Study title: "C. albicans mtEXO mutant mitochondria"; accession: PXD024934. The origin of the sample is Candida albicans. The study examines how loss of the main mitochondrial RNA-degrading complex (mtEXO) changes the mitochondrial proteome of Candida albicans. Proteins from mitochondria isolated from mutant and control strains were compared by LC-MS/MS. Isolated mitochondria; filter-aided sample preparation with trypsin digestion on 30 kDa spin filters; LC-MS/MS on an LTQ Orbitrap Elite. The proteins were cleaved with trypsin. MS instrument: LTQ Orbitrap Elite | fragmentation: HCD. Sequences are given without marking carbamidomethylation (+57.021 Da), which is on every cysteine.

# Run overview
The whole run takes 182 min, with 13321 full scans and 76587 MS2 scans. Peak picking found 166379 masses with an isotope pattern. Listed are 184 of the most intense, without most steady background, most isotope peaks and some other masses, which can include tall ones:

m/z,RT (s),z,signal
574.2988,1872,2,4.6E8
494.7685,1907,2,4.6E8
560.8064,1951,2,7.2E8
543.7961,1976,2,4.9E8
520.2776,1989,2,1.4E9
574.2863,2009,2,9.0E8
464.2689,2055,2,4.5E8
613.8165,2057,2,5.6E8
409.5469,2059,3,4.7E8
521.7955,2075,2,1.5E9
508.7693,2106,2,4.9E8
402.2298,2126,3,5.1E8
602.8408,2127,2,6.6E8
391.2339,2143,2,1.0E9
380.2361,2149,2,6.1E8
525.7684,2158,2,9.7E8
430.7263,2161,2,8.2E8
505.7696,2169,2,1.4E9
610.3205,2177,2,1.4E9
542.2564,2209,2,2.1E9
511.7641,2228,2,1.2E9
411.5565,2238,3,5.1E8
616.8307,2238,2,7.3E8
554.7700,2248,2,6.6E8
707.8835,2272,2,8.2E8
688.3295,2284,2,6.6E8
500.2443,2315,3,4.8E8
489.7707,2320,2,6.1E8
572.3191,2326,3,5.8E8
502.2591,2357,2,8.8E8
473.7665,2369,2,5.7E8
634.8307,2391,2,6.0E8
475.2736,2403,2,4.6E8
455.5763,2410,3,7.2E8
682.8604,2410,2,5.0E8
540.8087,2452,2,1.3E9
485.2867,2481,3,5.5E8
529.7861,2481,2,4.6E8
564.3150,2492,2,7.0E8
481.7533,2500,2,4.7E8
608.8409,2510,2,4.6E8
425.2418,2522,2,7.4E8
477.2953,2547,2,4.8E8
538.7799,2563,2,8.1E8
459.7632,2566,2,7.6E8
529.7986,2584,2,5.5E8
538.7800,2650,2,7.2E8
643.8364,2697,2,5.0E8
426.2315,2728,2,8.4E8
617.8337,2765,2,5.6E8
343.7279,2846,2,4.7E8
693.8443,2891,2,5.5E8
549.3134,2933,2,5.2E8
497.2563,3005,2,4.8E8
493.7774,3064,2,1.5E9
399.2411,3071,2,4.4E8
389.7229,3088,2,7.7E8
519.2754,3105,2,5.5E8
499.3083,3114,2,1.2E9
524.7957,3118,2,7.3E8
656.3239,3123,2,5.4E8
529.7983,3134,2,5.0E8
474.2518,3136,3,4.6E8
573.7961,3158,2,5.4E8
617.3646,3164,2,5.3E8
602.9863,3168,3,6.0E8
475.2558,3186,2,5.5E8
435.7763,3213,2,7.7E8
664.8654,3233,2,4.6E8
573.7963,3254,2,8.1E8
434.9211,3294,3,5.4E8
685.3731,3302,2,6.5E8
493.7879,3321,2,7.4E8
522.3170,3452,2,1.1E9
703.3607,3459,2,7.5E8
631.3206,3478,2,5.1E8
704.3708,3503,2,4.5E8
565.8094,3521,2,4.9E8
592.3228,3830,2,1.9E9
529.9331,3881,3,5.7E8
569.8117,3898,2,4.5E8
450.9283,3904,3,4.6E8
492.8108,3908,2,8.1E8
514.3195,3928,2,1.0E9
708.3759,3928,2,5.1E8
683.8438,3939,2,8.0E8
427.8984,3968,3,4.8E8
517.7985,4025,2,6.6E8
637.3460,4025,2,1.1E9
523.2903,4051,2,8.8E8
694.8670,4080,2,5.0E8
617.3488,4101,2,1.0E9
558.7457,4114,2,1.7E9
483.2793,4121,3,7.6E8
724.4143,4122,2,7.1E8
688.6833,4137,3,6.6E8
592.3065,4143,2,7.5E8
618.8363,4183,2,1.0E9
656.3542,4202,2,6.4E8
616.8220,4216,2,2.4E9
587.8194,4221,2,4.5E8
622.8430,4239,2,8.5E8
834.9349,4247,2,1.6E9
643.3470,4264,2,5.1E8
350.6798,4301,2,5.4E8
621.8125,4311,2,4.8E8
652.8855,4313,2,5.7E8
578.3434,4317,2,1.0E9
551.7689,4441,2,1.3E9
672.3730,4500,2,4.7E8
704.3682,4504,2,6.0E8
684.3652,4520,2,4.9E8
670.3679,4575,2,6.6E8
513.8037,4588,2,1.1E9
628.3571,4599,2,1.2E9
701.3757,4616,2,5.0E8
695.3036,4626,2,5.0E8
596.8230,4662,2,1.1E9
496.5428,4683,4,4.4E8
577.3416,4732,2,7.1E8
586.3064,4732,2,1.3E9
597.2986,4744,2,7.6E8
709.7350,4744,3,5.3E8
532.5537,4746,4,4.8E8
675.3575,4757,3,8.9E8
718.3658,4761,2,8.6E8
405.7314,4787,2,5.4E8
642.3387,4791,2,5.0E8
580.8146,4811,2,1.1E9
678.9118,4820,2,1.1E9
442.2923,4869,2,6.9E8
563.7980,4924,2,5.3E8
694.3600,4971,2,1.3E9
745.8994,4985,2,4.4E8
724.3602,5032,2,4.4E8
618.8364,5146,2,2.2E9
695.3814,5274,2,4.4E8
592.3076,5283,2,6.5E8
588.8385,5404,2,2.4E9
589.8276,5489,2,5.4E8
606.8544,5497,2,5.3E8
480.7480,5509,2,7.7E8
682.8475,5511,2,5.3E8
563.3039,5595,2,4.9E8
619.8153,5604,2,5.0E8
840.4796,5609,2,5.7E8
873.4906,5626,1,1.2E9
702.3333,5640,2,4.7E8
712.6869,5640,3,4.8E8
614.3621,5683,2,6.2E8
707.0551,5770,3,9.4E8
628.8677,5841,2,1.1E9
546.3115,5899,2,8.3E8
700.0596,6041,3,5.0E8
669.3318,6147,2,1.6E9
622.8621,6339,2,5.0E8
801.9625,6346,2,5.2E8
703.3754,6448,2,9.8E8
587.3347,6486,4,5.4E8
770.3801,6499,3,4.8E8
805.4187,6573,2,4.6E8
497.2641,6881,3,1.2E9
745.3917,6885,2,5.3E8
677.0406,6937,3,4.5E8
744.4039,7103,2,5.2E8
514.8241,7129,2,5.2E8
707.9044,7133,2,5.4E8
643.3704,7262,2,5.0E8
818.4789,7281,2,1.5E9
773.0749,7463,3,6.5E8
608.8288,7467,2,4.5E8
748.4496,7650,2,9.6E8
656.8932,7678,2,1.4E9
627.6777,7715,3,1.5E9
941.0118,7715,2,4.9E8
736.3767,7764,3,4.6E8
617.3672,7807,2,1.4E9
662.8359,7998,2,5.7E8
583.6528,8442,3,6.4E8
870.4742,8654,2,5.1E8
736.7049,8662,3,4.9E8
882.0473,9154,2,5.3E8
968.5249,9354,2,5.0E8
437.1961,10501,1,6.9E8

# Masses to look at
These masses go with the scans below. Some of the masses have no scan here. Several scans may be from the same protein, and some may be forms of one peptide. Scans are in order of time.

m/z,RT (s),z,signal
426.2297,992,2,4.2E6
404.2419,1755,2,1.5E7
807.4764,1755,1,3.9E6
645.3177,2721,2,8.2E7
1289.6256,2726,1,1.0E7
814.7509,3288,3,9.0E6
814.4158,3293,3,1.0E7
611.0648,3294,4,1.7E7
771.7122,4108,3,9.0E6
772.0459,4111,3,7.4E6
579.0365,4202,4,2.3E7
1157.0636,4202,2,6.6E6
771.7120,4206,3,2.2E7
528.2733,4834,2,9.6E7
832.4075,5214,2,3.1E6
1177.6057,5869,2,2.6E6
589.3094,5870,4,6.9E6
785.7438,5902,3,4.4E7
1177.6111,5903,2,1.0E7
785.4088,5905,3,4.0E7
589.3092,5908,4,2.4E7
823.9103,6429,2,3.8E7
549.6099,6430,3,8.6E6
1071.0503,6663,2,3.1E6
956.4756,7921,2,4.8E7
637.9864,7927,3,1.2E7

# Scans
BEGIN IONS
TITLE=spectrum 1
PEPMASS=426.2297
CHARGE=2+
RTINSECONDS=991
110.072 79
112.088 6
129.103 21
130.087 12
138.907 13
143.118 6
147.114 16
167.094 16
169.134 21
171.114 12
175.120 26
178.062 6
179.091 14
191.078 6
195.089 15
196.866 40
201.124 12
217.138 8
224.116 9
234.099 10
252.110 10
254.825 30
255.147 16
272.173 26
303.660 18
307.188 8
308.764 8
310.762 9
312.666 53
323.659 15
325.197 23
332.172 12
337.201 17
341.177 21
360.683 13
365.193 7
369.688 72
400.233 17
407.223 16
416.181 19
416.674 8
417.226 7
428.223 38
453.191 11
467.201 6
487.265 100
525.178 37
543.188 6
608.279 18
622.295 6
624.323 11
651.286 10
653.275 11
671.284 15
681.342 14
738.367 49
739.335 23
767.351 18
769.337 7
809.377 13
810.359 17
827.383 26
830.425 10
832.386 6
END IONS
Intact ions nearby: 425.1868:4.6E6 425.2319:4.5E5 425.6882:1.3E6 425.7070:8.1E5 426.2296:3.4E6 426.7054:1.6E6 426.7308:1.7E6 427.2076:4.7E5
Proposed sequence: LGGHSQPR
How sure: 99%
Interpreted peaks:
ion	m/z
y4	487.265
immonium H	110.072
y7^2	369.688
y5^2	312.666
y7	738.367
y1	175.120
y2	272.173
y6^2	341.177
y5-H2O^2	303.660
y3	400.233
a4	337.201
int GH-CO	167.094
y2-NH3	255.147
int GH	195.089
y6	681.342
y7-H2O^2	360.683
y6-H2O^2	332.172
b2	171.114
y5	624.323
int GGH	252.110
b4	365.193
precursor-H2O^2	417.226
a2	143.118
immonium R-NH3	112.088

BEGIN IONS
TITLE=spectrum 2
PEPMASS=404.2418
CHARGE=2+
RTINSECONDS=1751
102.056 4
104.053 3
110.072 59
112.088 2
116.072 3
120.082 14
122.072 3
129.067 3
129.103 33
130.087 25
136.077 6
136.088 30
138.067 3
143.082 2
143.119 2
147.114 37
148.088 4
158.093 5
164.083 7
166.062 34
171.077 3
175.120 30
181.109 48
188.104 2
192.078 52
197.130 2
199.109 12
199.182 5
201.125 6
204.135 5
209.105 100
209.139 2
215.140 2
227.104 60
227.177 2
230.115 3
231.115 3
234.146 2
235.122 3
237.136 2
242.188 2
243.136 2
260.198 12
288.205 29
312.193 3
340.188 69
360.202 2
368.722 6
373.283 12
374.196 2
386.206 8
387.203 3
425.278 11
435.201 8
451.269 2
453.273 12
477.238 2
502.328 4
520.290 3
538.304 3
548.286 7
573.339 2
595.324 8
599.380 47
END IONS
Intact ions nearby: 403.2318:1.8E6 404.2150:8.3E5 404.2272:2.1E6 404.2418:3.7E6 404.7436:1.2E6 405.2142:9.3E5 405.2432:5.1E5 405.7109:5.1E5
Proposed sequence: AHPELIK
How sure: 99%
Interpreted peaks:
ion	m/z
b2	209.105
int PEL	340.188
int PE	227.104
immonium H	110.072
a2	181.109
y5	599.380
y1	147.114
y1-H2O	129.103
y1-NH3	130.087
y2	260.198
y3	373.283
int PELI	453.273
int PE-CO	199.109
b4	435.201
b5	548.286
y6^2	368.722
int LI-CO	199.182
y4	502.328
immonium E	102.056
a5	520.290
int HP	235.122
int EL	243.136
int EL-CO	215.140
y2-H2O	242.188
int LI	227.177

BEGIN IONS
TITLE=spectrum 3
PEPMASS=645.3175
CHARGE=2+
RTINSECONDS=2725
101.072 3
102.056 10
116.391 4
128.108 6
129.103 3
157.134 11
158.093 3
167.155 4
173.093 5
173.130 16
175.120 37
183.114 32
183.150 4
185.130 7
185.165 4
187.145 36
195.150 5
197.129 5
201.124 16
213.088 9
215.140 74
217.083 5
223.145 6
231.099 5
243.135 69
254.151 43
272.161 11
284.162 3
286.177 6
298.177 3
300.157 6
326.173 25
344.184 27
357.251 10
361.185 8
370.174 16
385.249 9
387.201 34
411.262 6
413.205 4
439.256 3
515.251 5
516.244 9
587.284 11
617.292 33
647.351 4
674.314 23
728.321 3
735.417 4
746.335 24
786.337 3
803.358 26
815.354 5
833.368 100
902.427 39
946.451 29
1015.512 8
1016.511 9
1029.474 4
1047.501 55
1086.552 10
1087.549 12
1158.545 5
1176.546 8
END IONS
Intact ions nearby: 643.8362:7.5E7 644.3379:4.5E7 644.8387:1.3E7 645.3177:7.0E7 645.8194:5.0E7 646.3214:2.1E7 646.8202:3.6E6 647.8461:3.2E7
Proposed sequence: LETLSETEPDR
How sure: 99%
Interpreted peaks:
ion	m/z
y7	833.368
a2	215.140
b2	243.135
y9	1047.501
y1	175.120
y3	387.201
y5	617.292
y8	946.451
b3	344.184
b3-H2O	326.173
y6	746.335
y3-NH3	370.174
immonium E	102.056
y4	516.244
int PD	213.088
y10	1176.546
int ET	231.099
y9-H2O^2	515.251
int SE	217.083
y7-H2O	815.354
b4-H2O	439.256
y1-NH3	158.093
y6-H2O	728.321
Probably mixed in: VTAIVESPEGER (2+, m/z 643.84): b2 201.124, b3 272.161, y3 361.185, b4 385.249, y5 587.284, y6 674.314, y7 803.358, y8 902.427, y9 1015.512, y10 1086.552

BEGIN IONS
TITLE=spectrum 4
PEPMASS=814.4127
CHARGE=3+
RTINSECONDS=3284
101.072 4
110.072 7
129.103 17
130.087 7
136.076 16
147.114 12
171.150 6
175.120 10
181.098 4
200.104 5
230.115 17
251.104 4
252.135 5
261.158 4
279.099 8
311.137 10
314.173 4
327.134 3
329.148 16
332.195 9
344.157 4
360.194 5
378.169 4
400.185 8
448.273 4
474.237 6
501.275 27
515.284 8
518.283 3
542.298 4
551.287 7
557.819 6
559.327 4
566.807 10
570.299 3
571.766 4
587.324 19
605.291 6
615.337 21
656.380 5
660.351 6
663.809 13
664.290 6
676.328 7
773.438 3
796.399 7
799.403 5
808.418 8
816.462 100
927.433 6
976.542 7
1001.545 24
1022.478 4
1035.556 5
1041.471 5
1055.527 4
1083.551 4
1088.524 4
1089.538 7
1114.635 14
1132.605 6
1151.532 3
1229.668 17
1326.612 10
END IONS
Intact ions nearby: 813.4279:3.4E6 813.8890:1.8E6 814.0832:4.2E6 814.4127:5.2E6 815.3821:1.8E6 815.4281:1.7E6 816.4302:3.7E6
Proposed sequence: KYRPDIIDLPSTNGGHATGDGQK via the M+1 peak
How sure: 99%
Interpreted peaks:
ion	m/z
b8^2	501.275
b8	1001.545
y1-H2O	129.103
int ATG	230.115
immonium Y	136.076
b9	1114.635
y14^2	663.809
y1	147.114
y14	1326.612
y3	332.195
int PSTN	400.185
precursor-NH3^3	808.418
y1-NH3	130.087
y7	676.328
immonium H	110.072
y6	605.291
y10	927.433
b9^2	557.819
b5	660.351
y11	1041.471
immonium Q	101.072
y12^2	571.766
b3	448.273
b21^2	1083.551
b6	773.438

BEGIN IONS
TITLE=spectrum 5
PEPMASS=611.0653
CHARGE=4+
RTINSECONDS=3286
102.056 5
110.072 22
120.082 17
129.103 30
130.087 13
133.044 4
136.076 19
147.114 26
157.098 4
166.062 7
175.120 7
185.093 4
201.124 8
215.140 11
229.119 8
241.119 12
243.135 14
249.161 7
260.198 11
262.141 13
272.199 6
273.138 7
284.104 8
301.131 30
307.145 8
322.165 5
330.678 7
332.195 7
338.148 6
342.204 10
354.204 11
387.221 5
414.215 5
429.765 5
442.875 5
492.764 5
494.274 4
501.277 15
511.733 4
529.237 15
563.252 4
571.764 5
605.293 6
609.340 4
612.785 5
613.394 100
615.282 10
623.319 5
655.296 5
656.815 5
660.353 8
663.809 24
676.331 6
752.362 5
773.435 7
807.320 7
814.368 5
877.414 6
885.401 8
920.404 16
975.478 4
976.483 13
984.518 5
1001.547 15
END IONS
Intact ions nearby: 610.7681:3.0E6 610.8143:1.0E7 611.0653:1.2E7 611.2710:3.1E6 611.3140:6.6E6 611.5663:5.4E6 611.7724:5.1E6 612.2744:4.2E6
Proposed sequence: KYRPDIIDLPSTNGGHATGDGQK via the M+1 peak
How sure: 90%
Interpreted peaks:
ion	m/z
y1-H2O	129.103
y1	147.114
y14^2	663.809
immonium H	110.072
immonium Y	136.076
b8	1001.547
b8^2	501.277
y1-NH3	130.087
int DII	342.204
y13^2	615.282
b5	660.353
b6	773.435
y3	332.195
b5^2	330.678
y6	605.293
y7	676.331
b5-NH3^2	322.165
y14^3	442.875
b6^2	387.221
b8-NH3^2	492.764
y14-NH3^2	655.296
y12^2	571.764
b8-NH3	984.518
y12-NH3^2	563.252

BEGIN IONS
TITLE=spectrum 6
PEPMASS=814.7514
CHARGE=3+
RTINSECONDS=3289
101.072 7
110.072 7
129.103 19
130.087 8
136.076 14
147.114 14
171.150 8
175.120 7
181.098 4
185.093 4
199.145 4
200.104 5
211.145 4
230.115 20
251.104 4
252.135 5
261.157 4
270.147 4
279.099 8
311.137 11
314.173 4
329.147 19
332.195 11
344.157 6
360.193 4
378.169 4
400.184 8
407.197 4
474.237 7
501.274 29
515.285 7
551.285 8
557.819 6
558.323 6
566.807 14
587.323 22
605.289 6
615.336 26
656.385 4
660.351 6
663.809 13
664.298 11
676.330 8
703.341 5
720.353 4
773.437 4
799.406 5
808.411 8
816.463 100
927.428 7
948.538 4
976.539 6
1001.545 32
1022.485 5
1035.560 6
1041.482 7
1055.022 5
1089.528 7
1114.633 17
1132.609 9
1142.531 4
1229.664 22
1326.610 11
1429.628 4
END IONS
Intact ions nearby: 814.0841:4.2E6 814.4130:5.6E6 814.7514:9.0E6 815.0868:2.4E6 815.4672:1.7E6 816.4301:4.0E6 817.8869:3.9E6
Proposed sequence: KYRPDIIDLPSTNGGHATGDGQK via the M+2 peak
How sure: 99%
Interpreted peaks:
ion	m/z
b8	1001.545
b8^2	501.274
int ATG	230.115
y1-H2O	129.103
b9	1114.633
y1	147.114
immonium Y	136.076
y14^2	663.809
y14	1326.610
y3	332.195
precursor-NH3^3	808.411
y7	676.330
int PSTN	400.184
y1-NH3	130.087
immonium H	110.072
y11	1041.482
y10	927.428
immonium Q	101.072
b5	660.351
b9^2 iso1	558.323
b9^2	557.819
y6	605.289
b20^2	1055.022
b6	773.437
y15^2	720.353
y12	1142.531
y8^2	407.197

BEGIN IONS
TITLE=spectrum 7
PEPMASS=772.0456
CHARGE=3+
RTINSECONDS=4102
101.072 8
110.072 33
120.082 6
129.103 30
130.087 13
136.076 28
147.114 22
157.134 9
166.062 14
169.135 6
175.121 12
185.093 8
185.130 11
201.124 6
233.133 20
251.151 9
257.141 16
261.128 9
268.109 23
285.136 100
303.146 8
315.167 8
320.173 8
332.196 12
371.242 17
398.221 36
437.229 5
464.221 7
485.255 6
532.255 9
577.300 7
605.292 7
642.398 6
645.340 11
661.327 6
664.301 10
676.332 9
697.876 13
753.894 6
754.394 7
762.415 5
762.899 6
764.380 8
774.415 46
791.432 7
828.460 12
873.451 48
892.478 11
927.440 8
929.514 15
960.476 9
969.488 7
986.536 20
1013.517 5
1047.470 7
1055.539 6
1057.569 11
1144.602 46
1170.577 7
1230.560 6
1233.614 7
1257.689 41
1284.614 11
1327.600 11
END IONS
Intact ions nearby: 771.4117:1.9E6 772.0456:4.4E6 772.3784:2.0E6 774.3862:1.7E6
Proposed sequence: YRPDIIDLPSTN[Deamidated]GGHATGDGQK via the M+1 peak
How sure: 90%
Interpreted peaks:
ion	m/z
b7	873.451
immonium H	110.072
y1-H2O	129.103
immonium Y	136.076
y1	147.114
b8	986.536
y1-NH3	130.087
y3	332.196
b5	645.340
y14	1327.600
y14^2	664.301
y7	676.332
b4	532.255
y6^2	303.146
b2	320.173
y10	927.440
immonium Q	101.072
y3-NH3	315.167
b10-NH3^2	577.300
y10^2	464.221
y6	605.292
b8-NH3^2	485.255
b7^2	437.229

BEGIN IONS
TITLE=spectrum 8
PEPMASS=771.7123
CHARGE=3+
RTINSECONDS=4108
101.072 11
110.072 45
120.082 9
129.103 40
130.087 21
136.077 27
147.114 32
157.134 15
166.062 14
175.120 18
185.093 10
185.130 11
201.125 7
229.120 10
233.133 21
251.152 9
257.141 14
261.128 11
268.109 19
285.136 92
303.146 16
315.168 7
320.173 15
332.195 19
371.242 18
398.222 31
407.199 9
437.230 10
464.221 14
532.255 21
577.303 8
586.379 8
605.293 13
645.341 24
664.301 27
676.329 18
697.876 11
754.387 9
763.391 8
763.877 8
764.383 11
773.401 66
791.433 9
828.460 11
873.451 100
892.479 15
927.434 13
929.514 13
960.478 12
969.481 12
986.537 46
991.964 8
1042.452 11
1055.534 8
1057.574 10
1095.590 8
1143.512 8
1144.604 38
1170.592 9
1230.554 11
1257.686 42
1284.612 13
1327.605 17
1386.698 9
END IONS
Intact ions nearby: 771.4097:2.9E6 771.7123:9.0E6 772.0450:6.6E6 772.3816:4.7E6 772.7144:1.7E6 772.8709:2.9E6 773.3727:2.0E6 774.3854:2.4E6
Proposed sequence: YRPDIIDLPSTN[Deamidated]GGHATGDGQK
How sure: 99%
Interpreted peaks:
ion	m/z
b7	873.451
b8	986.537
immonium H	110.072
y1-H2O	129.103
y1	147.114
immonium Y	136.077
y14^2	664.301
b5	645.341
b4	532.255
y1-NH3	130.087
y3	332.195
y7	676.329
y14	1327.605
b2	320.173
y10^2	464.221
y6	605.293
y10	927.434
y13	1230.554
immonium Q	101.072
int PS	185.093
b7^2	437.230
int DI	229.120
y8^2	407.199
b12	1386.698
y12	1143.512
b10-NH3^2	577.303
y3-NH3	315.168
int DI-CO	201.125

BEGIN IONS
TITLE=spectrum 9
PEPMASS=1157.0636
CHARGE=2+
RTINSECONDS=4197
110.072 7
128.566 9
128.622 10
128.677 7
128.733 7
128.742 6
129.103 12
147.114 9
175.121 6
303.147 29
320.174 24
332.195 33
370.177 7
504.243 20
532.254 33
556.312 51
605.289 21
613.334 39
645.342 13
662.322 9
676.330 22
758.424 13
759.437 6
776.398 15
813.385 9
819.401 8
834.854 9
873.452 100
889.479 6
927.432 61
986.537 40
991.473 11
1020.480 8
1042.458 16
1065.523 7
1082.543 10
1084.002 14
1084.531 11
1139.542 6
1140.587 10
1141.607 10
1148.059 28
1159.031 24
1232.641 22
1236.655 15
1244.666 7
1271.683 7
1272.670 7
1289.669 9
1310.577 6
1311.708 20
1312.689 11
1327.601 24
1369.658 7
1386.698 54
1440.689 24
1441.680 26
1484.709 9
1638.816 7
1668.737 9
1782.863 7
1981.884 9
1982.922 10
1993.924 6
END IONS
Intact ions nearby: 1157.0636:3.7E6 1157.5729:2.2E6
Same neutral mass as scan 8, in a different charge state. The peaks in common include scan 8's b8, b12, y1, y3, y6, y7, y10 and y14.
Proposed sequence: YRPDIIDLPSTN[Deamidated]GGHATGDGQK
How sure: 99%
Interpreted peaks:
ion	m/z
b7	873.452
y10	927.432
b12	1386.698
b8	986.537
b4	532.254
y3	332.195
b2-NH3	303.147
precursor-H2O^2	1148.059
y15 iso1	1441.680
y14	1327.601
y15	1440.689
b2	320.174
y7	676.330
y6	605.289
y5	504.243
y11	1042.458
b21^2	1084.002
b5	645.342
b6	758.424
y1-H2O	129.103
b19^2	991.473
y8	813.385
y1	147.114
b15^2	819.401
b12-NH3	1369.658
immonium H	110.072
b11	1271.683
y14-NH3	1310.577

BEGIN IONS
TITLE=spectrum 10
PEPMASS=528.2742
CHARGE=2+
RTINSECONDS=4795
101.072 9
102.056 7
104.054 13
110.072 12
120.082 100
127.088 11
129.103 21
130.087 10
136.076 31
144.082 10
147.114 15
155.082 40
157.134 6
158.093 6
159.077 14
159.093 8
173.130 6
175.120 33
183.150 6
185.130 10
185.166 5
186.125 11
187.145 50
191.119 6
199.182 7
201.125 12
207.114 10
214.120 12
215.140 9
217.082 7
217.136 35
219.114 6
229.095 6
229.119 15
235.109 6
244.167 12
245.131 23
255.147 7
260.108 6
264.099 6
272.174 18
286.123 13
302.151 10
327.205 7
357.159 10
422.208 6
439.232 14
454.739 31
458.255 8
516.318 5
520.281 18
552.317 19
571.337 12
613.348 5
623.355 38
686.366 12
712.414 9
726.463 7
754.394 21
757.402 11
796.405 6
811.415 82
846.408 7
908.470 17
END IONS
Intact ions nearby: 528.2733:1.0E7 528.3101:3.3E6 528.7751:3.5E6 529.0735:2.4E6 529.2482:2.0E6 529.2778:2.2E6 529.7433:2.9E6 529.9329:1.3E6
Proposed sequence: FPGMAITYR
How sure: 99%
Interpreted peaks:
ion	m/z
immonium F	120.082
y7	811.415
int IT-CO	187.145
int PG	155.082
y5	623.355
a2	217.136
y1	175.120
y8^2	454.739
immonium Y	136.076
b2	245.131
y6	754.394
y4	552.317
y8	908.470
y3	439.232
immonium M	104.054
int PGM	286.123
int PG-CO	127.088
b3	302.151
int PGMA	357.159
int AI	185.130
int IT	215.140
int AI-CO	157.134
y3-NH3	422.208
y1-NH3	158.093
int GMA	260.108

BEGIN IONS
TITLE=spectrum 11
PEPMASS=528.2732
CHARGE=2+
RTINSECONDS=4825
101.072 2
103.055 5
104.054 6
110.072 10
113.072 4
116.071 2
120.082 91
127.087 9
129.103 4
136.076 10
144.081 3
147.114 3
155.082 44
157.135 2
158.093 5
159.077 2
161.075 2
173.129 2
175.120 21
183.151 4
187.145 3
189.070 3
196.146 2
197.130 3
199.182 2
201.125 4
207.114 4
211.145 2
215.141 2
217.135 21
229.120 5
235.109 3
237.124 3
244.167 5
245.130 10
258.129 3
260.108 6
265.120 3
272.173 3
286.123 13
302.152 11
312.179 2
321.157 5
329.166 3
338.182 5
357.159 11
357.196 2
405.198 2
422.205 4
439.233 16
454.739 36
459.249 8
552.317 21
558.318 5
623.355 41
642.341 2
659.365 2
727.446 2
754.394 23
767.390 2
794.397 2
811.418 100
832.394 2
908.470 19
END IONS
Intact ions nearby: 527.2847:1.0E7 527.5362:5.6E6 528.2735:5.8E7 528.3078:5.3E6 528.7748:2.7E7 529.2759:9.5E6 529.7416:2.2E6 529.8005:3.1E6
Same precursor as scan 10. Recurring here: that scan's y1, y3, y4, y5, y6, y7, y8 and y8^2.
Proposed sequence: FPGMAITYR
How sure: 99%
Interpreted peaks:
ion	m/z
y7	811.418
immonium F	120.082
int PG	155.082
y5	623.355
y8^2	454.739
y6	754.394
y1	175.120
a2	217.135
y4	552.317
y8	908.470
y3	439.233
int PGM	286.123
b3	302.152
int PGMA	357.159
immonium Y	136.076
b2	245.130
int PG-CO	127.087
immonium M	104.054
int GMA	260.108
y2	338.182
y1-NH3	158.093
y2-NH3	321.157
y3-NH3	422.205
int IT-CO	187.145
int GM	189.070
int TY-CO	237.124
int IT-H2O	197.130
int TY	265.120
y7-NH3	794.397
int IT	215.141
y5^2	312.179
int GM-CO	161.075

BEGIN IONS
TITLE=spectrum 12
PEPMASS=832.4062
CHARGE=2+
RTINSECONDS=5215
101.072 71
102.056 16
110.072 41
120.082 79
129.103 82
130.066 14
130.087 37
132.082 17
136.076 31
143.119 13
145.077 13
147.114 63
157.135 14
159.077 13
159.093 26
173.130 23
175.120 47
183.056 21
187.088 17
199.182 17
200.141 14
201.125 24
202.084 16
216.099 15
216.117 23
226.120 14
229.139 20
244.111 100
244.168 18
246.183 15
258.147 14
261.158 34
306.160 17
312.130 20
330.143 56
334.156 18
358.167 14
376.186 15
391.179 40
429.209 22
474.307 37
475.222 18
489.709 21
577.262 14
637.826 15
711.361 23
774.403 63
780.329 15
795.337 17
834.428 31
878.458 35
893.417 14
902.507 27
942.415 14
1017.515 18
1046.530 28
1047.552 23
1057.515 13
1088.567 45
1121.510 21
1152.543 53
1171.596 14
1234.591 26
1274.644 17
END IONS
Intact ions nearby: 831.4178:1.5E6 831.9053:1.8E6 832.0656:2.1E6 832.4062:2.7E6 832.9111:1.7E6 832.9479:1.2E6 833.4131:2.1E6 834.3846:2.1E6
Proposed sequence: NSQVIDLIM[Oxidation]EQDNK via the M+1 peak
How sure: 99%
Interpreted peaks:
ion	m/z
y1-H2O	129.103
immonium Q	101.072
y1	147.114
b3	330.143
y1-NH3	130.087
y2	261.158
y10	1234.591
b4	429.209
y9	1121.510
b3-H2O	312.130
b2	202.084
immonium E	102.056
y3	376.186
y6	780.329
y3-H2O	358.167
y7	893.417

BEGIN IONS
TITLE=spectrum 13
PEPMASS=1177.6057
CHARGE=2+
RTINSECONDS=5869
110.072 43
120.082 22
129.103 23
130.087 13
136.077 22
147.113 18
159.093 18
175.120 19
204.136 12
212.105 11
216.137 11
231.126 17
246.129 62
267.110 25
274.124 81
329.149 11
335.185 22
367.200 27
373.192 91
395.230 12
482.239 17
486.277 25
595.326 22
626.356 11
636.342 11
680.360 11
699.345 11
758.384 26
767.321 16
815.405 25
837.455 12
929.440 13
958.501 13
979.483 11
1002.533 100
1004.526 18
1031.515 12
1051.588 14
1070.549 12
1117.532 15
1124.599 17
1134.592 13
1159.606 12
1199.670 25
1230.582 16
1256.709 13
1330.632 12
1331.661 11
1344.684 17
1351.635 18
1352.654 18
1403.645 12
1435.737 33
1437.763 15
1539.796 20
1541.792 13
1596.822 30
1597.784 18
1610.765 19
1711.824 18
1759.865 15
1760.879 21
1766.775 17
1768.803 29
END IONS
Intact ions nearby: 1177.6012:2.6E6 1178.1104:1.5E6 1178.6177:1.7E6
Proposed sequence: SKHELYGPVILSTGGYAADFTK
How sure: 99%
Interpreted peaks:
ion	m/z
immonium H	110.072
y16	1596.822
b6	758.384
b7	815.405
y1-H2O	129.103
b3-H2O	335.185
immonium F	120.082
b5	595.326
immonium Y	136.077
y17 iso1	1760.879
b15	1539.796
y1	147.113
b10	1124.599
b4	482.239
y12	1230.582
y11	1117.532
y17	1759.865
y1-NH3	130.087
y9	929.440
y3	395.230
b2	216.137

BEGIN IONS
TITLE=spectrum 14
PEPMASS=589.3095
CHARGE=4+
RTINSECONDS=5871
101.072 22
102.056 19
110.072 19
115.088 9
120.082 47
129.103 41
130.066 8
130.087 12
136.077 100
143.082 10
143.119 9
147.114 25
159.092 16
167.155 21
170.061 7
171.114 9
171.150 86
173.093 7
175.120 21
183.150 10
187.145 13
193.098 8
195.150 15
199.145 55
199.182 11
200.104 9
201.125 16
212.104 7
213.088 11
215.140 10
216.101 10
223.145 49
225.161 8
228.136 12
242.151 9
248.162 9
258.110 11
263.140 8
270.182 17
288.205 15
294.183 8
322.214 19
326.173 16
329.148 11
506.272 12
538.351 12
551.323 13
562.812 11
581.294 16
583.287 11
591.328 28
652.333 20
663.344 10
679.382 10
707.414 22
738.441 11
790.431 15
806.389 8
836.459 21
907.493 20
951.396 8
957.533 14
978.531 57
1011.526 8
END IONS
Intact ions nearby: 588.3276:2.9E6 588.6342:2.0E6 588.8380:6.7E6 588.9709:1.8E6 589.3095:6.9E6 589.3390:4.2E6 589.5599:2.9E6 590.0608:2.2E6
Proposed sequence: SKHELYGPVILSTGGYAADFTK
How sure: 90%
Interpreted peaks:
ion	m/z
immonium Y	136.077
immonium F	120.082
y1-H2O	129.103
y1	147.114
y6	652.333
immonium H	110.072
immonium E	102.056
y5	581.294
b9^2	506.272
y1-NH3	130.087
b10^2	562.812
int AAD	258.110
y13-H2O^2	663.344
int TGG	216.101
y2	248.162
b9	1011.526
Probably mixed in: VVAAEGVGSLFK (2+, m/z 588.84): b2 199.145, b3 270.182, y2 294.183, y5 551.323, y7 707.414, y8 836.459, y9 907.493, y10 978.531

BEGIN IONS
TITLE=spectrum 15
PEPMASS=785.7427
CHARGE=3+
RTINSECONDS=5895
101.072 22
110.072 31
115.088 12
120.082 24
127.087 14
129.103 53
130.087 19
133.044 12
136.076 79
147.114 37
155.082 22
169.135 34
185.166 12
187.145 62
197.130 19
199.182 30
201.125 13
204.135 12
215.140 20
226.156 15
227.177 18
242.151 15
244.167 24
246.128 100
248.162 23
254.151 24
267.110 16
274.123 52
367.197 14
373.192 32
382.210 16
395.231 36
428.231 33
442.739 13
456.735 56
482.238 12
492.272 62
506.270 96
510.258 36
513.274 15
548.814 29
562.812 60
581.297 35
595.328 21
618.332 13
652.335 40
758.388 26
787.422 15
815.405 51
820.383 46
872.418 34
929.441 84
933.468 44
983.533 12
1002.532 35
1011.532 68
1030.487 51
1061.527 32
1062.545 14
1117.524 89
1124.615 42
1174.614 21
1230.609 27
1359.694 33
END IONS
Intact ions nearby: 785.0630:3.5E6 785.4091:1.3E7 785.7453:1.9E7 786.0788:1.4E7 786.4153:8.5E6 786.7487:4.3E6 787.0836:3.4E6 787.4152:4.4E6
Proposed sequence: SKHELYGPVILSTGGYAADFTK via the M+1 peak
How sure: 99%
Interpreted peaks:
ion	m/z
b9^2	506.270
y11	1117.524
y9	929.441
immonium Y	136.076
b9	1011.532
b10^2	562.812
b8^2	456.735
y1-H2O	129.103
b7	815.405
y10	1030.487
b10	1124.615
y6	652.335
y1	147.114
y3	395.231
y4	510.258
y5	581.297
y8	872.418
int PV-CO	169.135
y20-NH3^2	1061.527
immonium H	110.072
int IL-CO	199.182
y12	1230.609
b6	758.388
immonium F	120.082
int GPV	254.151
y2	248.162
int GP	155.082
b5	595.328
y1-NH3	130.087
int PV	197.130
int IL	227.177
int HE	267.110
int GP-CO	127.087
int LS	201.125
a9	983.533
b4	482.238

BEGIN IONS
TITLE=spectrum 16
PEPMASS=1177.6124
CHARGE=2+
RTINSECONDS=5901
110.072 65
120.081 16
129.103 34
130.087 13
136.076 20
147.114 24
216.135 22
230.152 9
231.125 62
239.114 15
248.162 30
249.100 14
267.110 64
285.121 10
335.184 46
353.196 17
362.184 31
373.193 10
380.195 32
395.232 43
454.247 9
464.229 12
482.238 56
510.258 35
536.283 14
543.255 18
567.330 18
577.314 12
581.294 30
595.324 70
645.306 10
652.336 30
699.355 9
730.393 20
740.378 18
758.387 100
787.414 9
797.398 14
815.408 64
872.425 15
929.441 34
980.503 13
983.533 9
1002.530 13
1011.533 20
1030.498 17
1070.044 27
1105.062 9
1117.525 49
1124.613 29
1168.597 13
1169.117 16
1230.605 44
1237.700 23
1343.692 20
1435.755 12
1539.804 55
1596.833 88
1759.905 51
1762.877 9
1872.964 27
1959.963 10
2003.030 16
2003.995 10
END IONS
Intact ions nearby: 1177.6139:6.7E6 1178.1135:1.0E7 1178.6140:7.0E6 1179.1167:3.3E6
Same neutral mass as scan 14, at another charge and at about the same time. The peaks in common include that scan's b9, y1, y2, y5 and y6.
Proposed sequence: SKHELYGPVILSTGGYAADFTK
How sure: 95%
Interpreted peaks:
ion	m/z
b6	758.387
y16	1596.833
b5	595.324
immonium H	110.072
int HE	267.110
b7	815.408
b4	482.238
y17	1759.905
y11	1117.525
b3-H2O	335.184
y12	1230.605
y3	395.232
y4	510.258
y9	929.441
y1-H2O	129.103
int HEL	380.195
int HEL-H2O	362.184
y2	248.162
y5	581.294
y6	652.336
b10	1124.613
y20^2	1070.044
y18	1872.964
y1	147.114
b11	1237.700
b2	216.135
immonium Y	136.076
y13	1343.692
a6	730.393
b9	1011.533
a5	567.330
int HELY	543.255
b6-H2O	740.378
b3	353.196
y10	1030.498
immonium F	120.081
y8	872.425
int HE-CO	239.114
b7-H2O	797.398
int HE-H2O	249.100
y1-NH3	130.087
precursor-H2O^2	1168.597
b19^2	980.503
b4-H2O	464.229
b5-H2O	577.314
y2-H2O	230.152
a9	983.533
a7	787.414

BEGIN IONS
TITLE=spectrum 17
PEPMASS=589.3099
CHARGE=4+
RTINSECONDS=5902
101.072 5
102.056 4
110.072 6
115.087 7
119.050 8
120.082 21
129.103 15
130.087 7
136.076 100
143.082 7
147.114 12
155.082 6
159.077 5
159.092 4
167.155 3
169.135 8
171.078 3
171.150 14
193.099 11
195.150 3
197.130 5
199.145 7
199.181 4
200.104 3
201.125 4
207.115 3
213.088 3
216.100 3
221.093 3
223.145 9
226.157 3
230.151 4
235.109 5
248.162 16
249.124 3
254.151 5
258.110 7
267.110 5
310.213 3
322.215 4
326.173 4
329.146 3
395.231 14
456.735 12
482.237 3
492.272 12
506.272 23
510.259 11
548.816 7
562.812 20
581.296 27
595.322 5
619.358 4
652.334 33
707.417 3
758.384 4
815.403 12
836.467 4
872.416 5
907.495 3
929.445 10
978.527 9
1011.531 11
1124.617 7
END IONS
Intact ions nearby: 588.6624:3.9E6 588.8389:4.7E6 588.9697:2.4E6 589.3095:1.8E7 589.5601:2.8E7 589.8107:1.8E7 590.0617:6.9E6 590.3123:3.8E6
Same neutral mass as scan 16, at another charge and at about the same time. Shared peaks include scan 16's y1, y2, y3, y4, y5, y6, y8 and y9.
Proposed sequence: SKHELYGPVILSTGGYAADFTK
How sure: 99%
Interpreted peaks:
ion	m/z
immonium Y	136.076
y6	652.334
y5	581.296
b9^2	506.272
immonium F	120.082
b10^2	562.812
y2	248.162
y1-H2O	129.103
y3	395.231
y1	147.114
b7	815.403
b8^2	456.735
int YG-CO	193.099
y4	510.259
b9	1011.531
y9	929.445
int PV-CO	169.135
int AA-CO	115.087
int AAD	258.110
int AA	143.082
y1-NH3	130.087
b10	1124.617
immonium H	110.072
int GP	155.082
y8	872.416
int PV	197.130
int GPV	254.151
int YA	235.109
int HE	267.110
int TG	159.077
b5	595.322
b11^2	619.358
immonium E	102.056
b6	758.384
int LS	201.125
y2-H2O	230.151
int YA-CO	207.115
int TGG	216.100
int YG	221.093
b4	482.237
int PVI	310.213
int FT	249.124

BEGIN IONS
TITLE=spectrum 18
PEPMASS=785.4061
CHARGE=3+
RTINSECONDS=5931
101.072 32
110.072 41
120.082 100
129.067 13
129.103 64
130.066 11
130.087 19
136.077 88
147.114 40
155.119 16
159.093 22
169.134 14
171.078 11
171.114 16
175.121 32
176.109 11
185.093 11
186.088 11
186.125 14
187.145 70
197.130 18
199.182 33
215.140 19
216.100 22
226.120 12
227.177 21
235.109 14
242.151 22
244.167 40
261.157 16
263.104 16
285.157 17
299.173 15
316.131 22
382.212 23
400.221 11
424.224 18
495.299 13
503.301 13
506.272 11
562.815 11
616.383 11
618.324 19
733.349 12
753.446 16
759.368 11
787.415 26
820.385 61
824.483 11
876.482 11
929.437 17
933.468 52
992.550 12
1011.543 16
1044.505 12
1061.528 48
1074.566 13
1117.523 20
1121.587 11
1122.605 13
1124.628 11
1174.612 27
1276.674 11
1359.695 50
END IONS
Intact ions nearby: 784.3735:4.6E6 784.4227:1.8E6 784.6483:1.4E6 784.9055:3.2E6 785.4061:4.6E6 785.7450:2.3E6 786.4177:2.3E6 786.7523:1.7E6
The same neutral mass as scan 13, in a different charge state. The peaks in common include that scan's y1, y9 and y11.
Proposed sequence: SKHELYGPVILSTGGYAADFTK
How sure: 60%
Interpreted peaks:
ion	m/z
immonium F	120.082
immonium Y	136.077
y1-H2O	129.103
y20-NH3^2	1061.528
immonium H	110.072
y1	147.114
int TGG	216.100
y11	1117.523
y1-NH3	130.087
y9	929.437
b9	1011.543
b10	1124.628
b9^2	506.272
b10^2	562.815

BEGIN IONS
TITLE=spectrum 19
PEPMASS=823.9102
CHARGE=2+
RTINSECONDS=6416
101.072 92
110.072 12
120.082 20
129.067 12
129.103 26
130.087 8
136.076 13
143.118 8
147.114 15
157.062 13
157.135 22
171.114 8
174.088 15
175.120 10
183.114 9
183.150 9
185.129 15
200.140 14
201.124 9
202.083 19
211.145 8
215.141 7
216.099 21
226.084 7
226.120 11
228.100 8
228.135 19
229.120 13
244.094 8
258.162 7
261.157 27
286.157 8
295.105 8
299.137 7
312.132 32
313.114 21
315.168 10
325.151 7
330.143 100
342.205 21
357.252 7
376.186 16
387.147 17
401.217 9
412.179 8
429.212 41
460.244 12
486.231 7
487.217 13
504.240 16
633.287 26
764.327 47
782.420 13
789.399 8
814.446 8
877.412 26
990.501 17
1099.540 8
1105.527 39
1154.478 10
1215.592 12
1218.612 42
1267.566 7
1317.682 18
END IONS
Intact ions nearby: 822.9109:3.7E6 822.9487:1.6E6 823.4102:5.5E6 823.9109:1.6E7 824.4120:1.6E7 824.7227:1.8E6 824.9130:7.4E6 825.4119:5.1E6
Proposed sequence: NSQVIDLIMEQDNK
How sure: 99%
Interpreted peaks:
ion	m/z
b3	330.143
immonium Q	101.072
y6	764.327
y10	1218.612
b4	429.212
y9	1105.527
b3-H2O	312.132
y2	261.157
y5	633.287
y1-H2O	129.103
y7	877.412
int IDL	342.205
b3-NH3	313.114
int SQ	216.099
b2	202.083
int QV	228.135
y11	1317.682
y8	990.501
y4	504.240
y3	376.186
a2	174.088
y1	147.114
int QV-CO	200.140
y4-NH3	487.217
int ID	229.120
int SQV	315.168
a4	401.217
int ID-CO	201.124
int QD	244.094
y1-NH3	130.087
y4-H2O	486.231

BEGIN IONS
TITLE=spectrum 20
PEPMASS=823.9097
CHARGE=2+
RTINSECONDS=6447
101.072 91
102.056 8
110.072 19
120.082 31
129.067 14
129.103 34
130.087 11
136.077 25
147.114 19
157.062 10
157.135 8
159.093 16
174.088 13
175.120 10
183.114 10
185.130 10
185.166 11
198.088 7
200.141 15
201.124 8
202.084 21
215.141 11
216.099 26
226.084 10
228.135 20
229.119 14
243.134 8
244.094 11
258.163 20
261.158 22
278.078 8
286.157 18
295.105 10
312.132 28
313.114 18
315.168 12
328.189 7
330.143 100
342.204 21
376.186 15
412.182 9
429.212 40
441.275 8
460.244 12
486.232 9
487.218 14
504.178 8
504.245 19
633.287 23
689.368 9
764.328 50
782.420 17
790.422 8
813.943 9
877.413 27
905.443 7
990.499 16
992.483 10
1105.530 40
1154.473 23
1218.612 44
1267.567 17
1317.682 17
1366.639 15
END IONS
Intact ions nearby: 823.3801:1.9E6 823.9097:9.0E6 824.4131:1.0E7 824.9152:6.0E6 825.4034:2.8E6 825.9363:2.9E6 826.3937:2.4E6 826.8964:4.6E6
The same precursor as scan 19. The peaks in common include that scan's y4, y5, y6, y7, y8, y9, y10 and y11.
Proposed sequence: NSQVIDLIMEQDNK
How sure: 99%
Interpreted peaks:
ion	m/z
b3	330.143
immonium Q	101.072
y6	764.328
y10	1218.612
b4	429.212
y9	1105.530
y1-H2O	129.103
b3-H2O	312.132
y7	877.413
int SQ	216.099
y5	633.287
y2	261.158
b2	202.084
int IDL	342.204
int QV	228.135
y4	504.245
y1	147.114
b3-NH3	313.114
y11	1317.682
y8	990.499
int QV-CO	200.141
y3	376.186
y4-NH3	487.218
int ID	229.119
a2	174.088
int SQV	315.168
int QD	244.094
y1-NH3	130.087
b4-NH3	412.182
y4-H2O	486.232
immonium E	102.056
int ID-CO	201.124
int MEQD	504.178
int VIDL	441.275
int VID	328.189
int SQ-H2O	198.088

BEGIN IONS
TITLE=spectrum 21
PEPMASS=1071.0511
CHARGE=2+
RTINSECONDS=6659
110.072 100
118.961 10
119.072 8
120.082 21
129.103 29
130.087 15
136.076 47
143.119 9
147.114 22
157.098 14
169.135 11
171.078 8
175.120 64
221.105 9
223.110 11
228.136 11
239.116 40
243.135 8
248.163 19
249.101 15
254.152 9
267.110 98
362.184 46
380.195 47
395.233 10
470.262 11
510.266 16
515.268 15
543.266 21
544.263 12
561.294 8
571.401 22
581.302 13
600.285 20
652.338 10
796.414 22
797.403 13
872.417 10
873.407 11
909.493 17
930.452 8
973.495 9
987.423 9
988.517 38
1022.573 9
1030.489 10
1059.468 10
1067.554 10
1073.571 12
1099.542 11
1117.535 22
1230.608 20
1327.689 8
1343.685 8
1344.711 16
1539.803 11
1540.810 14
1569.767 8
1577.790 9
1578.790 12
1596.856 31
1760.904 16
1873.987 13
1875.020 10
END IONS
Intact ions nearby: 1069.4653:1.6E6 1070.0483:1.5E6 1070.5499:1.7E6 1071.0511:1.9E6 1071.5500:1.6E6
Proposed sequence: HELYGPVILSTGGYAADFTK via the M+2 peak
How sure: 99%
Interpreted peaks:
ion	m/z
immonium H	110.072
b2	267.110
immonium Y	136.076
b3	380.195
b3-H2O	362.184
a2	239.116
y16	1596.856
y1-H2O	129.103
b7	796.414
y11	1117.535
y1	147.114
b4	543.266
immonium F	120.082
y12	1230.608
b5	600.285
y2	248.163
b8	909.493
y4	510.266
a4	515.268
y1-NH3	130.087
b2-H2O	249.101
b15-H2O	1540.810
y5	581.302
y7-H2O	797.403
y16-H2O	1578.790
y15	1539.803
y8	872.417
y3	395.233
y10	1030.489
y6	652.338
int GPV	254.152
b9	1022.573
int EL	243.135
y13	1343.685

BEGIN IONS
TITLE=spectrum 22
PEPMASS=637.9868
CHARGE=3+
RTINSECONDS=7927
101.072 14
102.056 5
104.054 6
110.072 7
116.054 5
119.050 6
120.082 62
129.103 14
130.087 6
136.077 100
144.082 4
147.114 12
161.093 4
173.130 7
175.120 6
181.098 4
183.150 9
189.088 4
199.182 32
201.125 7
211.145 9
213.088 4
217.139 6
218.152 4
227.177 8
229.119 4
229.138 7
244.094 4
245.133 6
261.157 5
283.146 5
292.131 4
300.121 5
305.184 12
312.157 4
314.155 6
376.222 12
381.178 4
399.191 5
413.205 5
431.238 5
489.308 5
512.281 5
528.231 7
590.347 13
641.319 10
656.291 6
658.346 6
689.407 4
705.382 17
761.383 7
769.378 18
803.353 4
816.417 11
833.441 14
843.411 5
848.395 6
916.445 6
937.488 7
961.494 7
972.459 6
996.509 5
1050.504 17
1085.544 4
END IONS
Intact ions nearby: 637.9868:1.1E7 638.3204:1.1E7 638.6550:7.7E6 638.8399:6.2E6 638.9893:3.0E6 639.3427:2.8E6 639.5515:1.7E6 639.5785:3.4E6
Proposed sequence: IPDSVEQFYQDTLASAK
How sure: 99%
Interpreted peaks:
ion	m/z
immonium Y	136.077
immonium F	120.082
b7	769.378
y7	705.382
y1-H2O	129.103
y8	833.441
immonium Q	101.072
y3	305.184
y1	147.114
y4	376.222
y8-NH3	816.417
b6	641.319
b2	211.145
a2	183.150
y2-NH3	201.125
int PDSVE	528.231
int PDSVEQ	656.291
b8	916.445
y1-NH3	130.087
b5	512.281
int PDSV	399.191
y5	489.308
y9	996.509
int PDS	300.121
b4	413.205
immonium E	102.056
y2	218.152
int YQ	292.131
int QD	244.094
int PD	213.088
int VE	229.119

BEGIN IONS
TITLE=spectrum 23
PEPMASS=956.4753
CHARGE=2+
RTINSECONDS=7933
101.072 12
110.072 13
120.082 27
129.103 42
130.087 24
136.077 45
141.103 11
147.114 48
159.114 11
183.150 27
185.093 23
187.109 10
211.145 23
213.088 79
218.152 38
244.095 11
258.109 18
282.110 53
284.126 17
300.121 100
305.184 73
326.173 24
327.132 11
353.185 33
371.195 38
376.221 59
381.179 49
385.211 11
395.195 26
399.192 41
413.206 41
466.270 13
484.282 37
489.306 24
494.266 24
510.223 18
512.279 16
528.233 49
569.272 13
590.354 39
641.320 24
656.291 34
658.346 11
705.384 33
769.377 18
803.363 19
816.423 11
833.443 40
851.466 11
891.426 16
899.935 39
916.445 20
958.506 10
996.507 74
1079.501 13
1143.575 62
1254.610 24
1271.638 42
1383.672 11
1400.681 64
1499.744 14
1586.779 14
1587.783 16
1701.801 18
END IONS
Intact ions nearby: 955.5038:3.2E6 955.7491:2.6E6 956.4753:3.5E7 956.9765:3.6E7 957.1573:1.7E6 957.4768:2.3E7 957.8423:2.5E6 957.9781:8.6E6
The same neutral mass as scan 22, at another charge and at about the same time. Recurring here: scan 22's y1, y2, y3, y4, y5, y7, y8 and y9.
Proposed sequence: IPDSVEQFYQDTLASAK
How sure: 99%
Interpreted peaks:
ion	m/z
int PDS	300.121
int PD	213.088
y9	996.507
y3	305.184
y12	1400.681
y10	1143.575
y4	376.221
int PDS-H2O	282.110
int PDSVE	528.233
y1	147.114
immonium Y	136.077
y11	1271.638
y1-H2O	129.103
int PDSV	399.192
b4	413.206
y8	833.443
y6	590.354
y16^2	899.935
y2	218.152
a5	484.282
int PDSVEQ	656.291
y7	705.384
a2	183.150
immonium F	120.082
b4-H2O	395.195
b3	326.173
b5-H2O	494.266
y11-NH3	1254.610
b6	641.320
y5	489.306
y1-NH3	130.087
int PD-CO	185.093
b2	211.145
b8	916.445
y15	1701.801
b7	769.377
int EQ	258.109
y16-NH3^2	891.426
y14 iso1	1587.783
b5	512.279
y13	1499.744
y14	1586.779
b9	1079.501
immonium Q	101.072
int SV-CO	159.114
a4	385.211
int QD	244.095
y8-NH3	816.423
int SV	187.109

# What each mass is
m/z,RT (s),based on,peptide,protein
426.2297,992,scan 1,LGGHSQPR,OSM2
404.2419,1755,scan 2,AHPELIK,OSM2
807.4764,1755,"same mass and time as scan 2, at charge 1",AHPELIK,OSM2
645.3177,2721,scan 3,LETLSETEPDR,OSM2
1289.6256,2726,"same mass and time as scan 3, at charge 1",LETLSETEPDR,OSM2
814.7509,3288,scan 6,KYRPDIIDLPSTNGGHATGDGQK via the M+2 peak,OSM2
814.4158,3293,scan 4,KYRPDIIDLPSTNGGHATGDGQK via the M+1 peak,OSM2
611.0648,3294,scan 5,KYRPDIIDLPSTNGGHATGDGQK via the M+1 peak,OSM2
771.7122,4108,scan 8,YRPDIIDLPSTN[Deamidated]GGHATGDGQK,OSM2
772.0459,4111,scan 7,YRPDIIDLPSTN[Deamidated]GGHATGDGQK via the M+1 peak,OSM2
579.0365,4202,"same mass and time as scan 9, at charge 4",YRPDIIDLPSTN[Deamidated]GGHATGDGQK,OSM2
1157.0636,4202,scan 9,YRPDIIDLPSTN[Deamidated]GGHATGDGQK,OSM2
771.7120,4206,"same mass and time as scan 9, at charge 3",YRPDIIDLPSTN[Deamidated]GGHATGDGQK,OSM2
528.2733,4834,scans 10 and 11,FPGMAITYR,OSM2
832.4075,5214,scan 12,NSQVIDLIM[Oxidation]EQDNK via the M+1 peak,OSM2
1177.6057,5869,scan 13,SKHELYGPVILSTGGYAADFTK,OSM2
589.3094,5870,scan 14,SKHELYGPVILSTGGYAADFTK,OSM2
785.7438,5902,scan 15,SKHELYGPVILSTGGYAADFTK via the M+1 peak,OSM2
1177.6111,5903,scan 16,SKHELYGPVILSTGGYAADFTK,OSM2
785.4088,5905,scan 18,SKHELYGPVILSTGGYAADFTK (uncertain),"OSM2, if the peptide is right"
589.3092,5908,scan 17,SKHELYGPVILSTGGYAADFTK,OSM2
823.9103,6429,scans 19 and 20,NSQVIDLIMEQDNK,OSM2
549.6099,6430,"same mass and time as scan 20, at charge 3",NSQVIDLIMEQDNK,OSM2
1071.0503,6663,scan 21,HELYGPVILSTGGYAADFTK via the M+2 peak,OSM2
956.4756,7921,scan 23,IPDSVEQFYQDTLASAK,OSM2
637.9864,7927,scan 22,IPDSVEQFYQDTLASAK,OSM2

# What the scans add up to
- Scans 1, 2, 3, 4, 5, 6, 7, 8, 9, 10, 11, 12, 13, 14, 15, 16, 17, 19, 20, 21, 22 and 23: 10 peptides of Fumarate reductase (OSM2, Q5AKX2). These scans cover residues 67-83, 86-92, 119-126, 135-143, 148-158, 164-177, 190-211 and 217-239 of its 648 residues. Scan 18 may belong here too.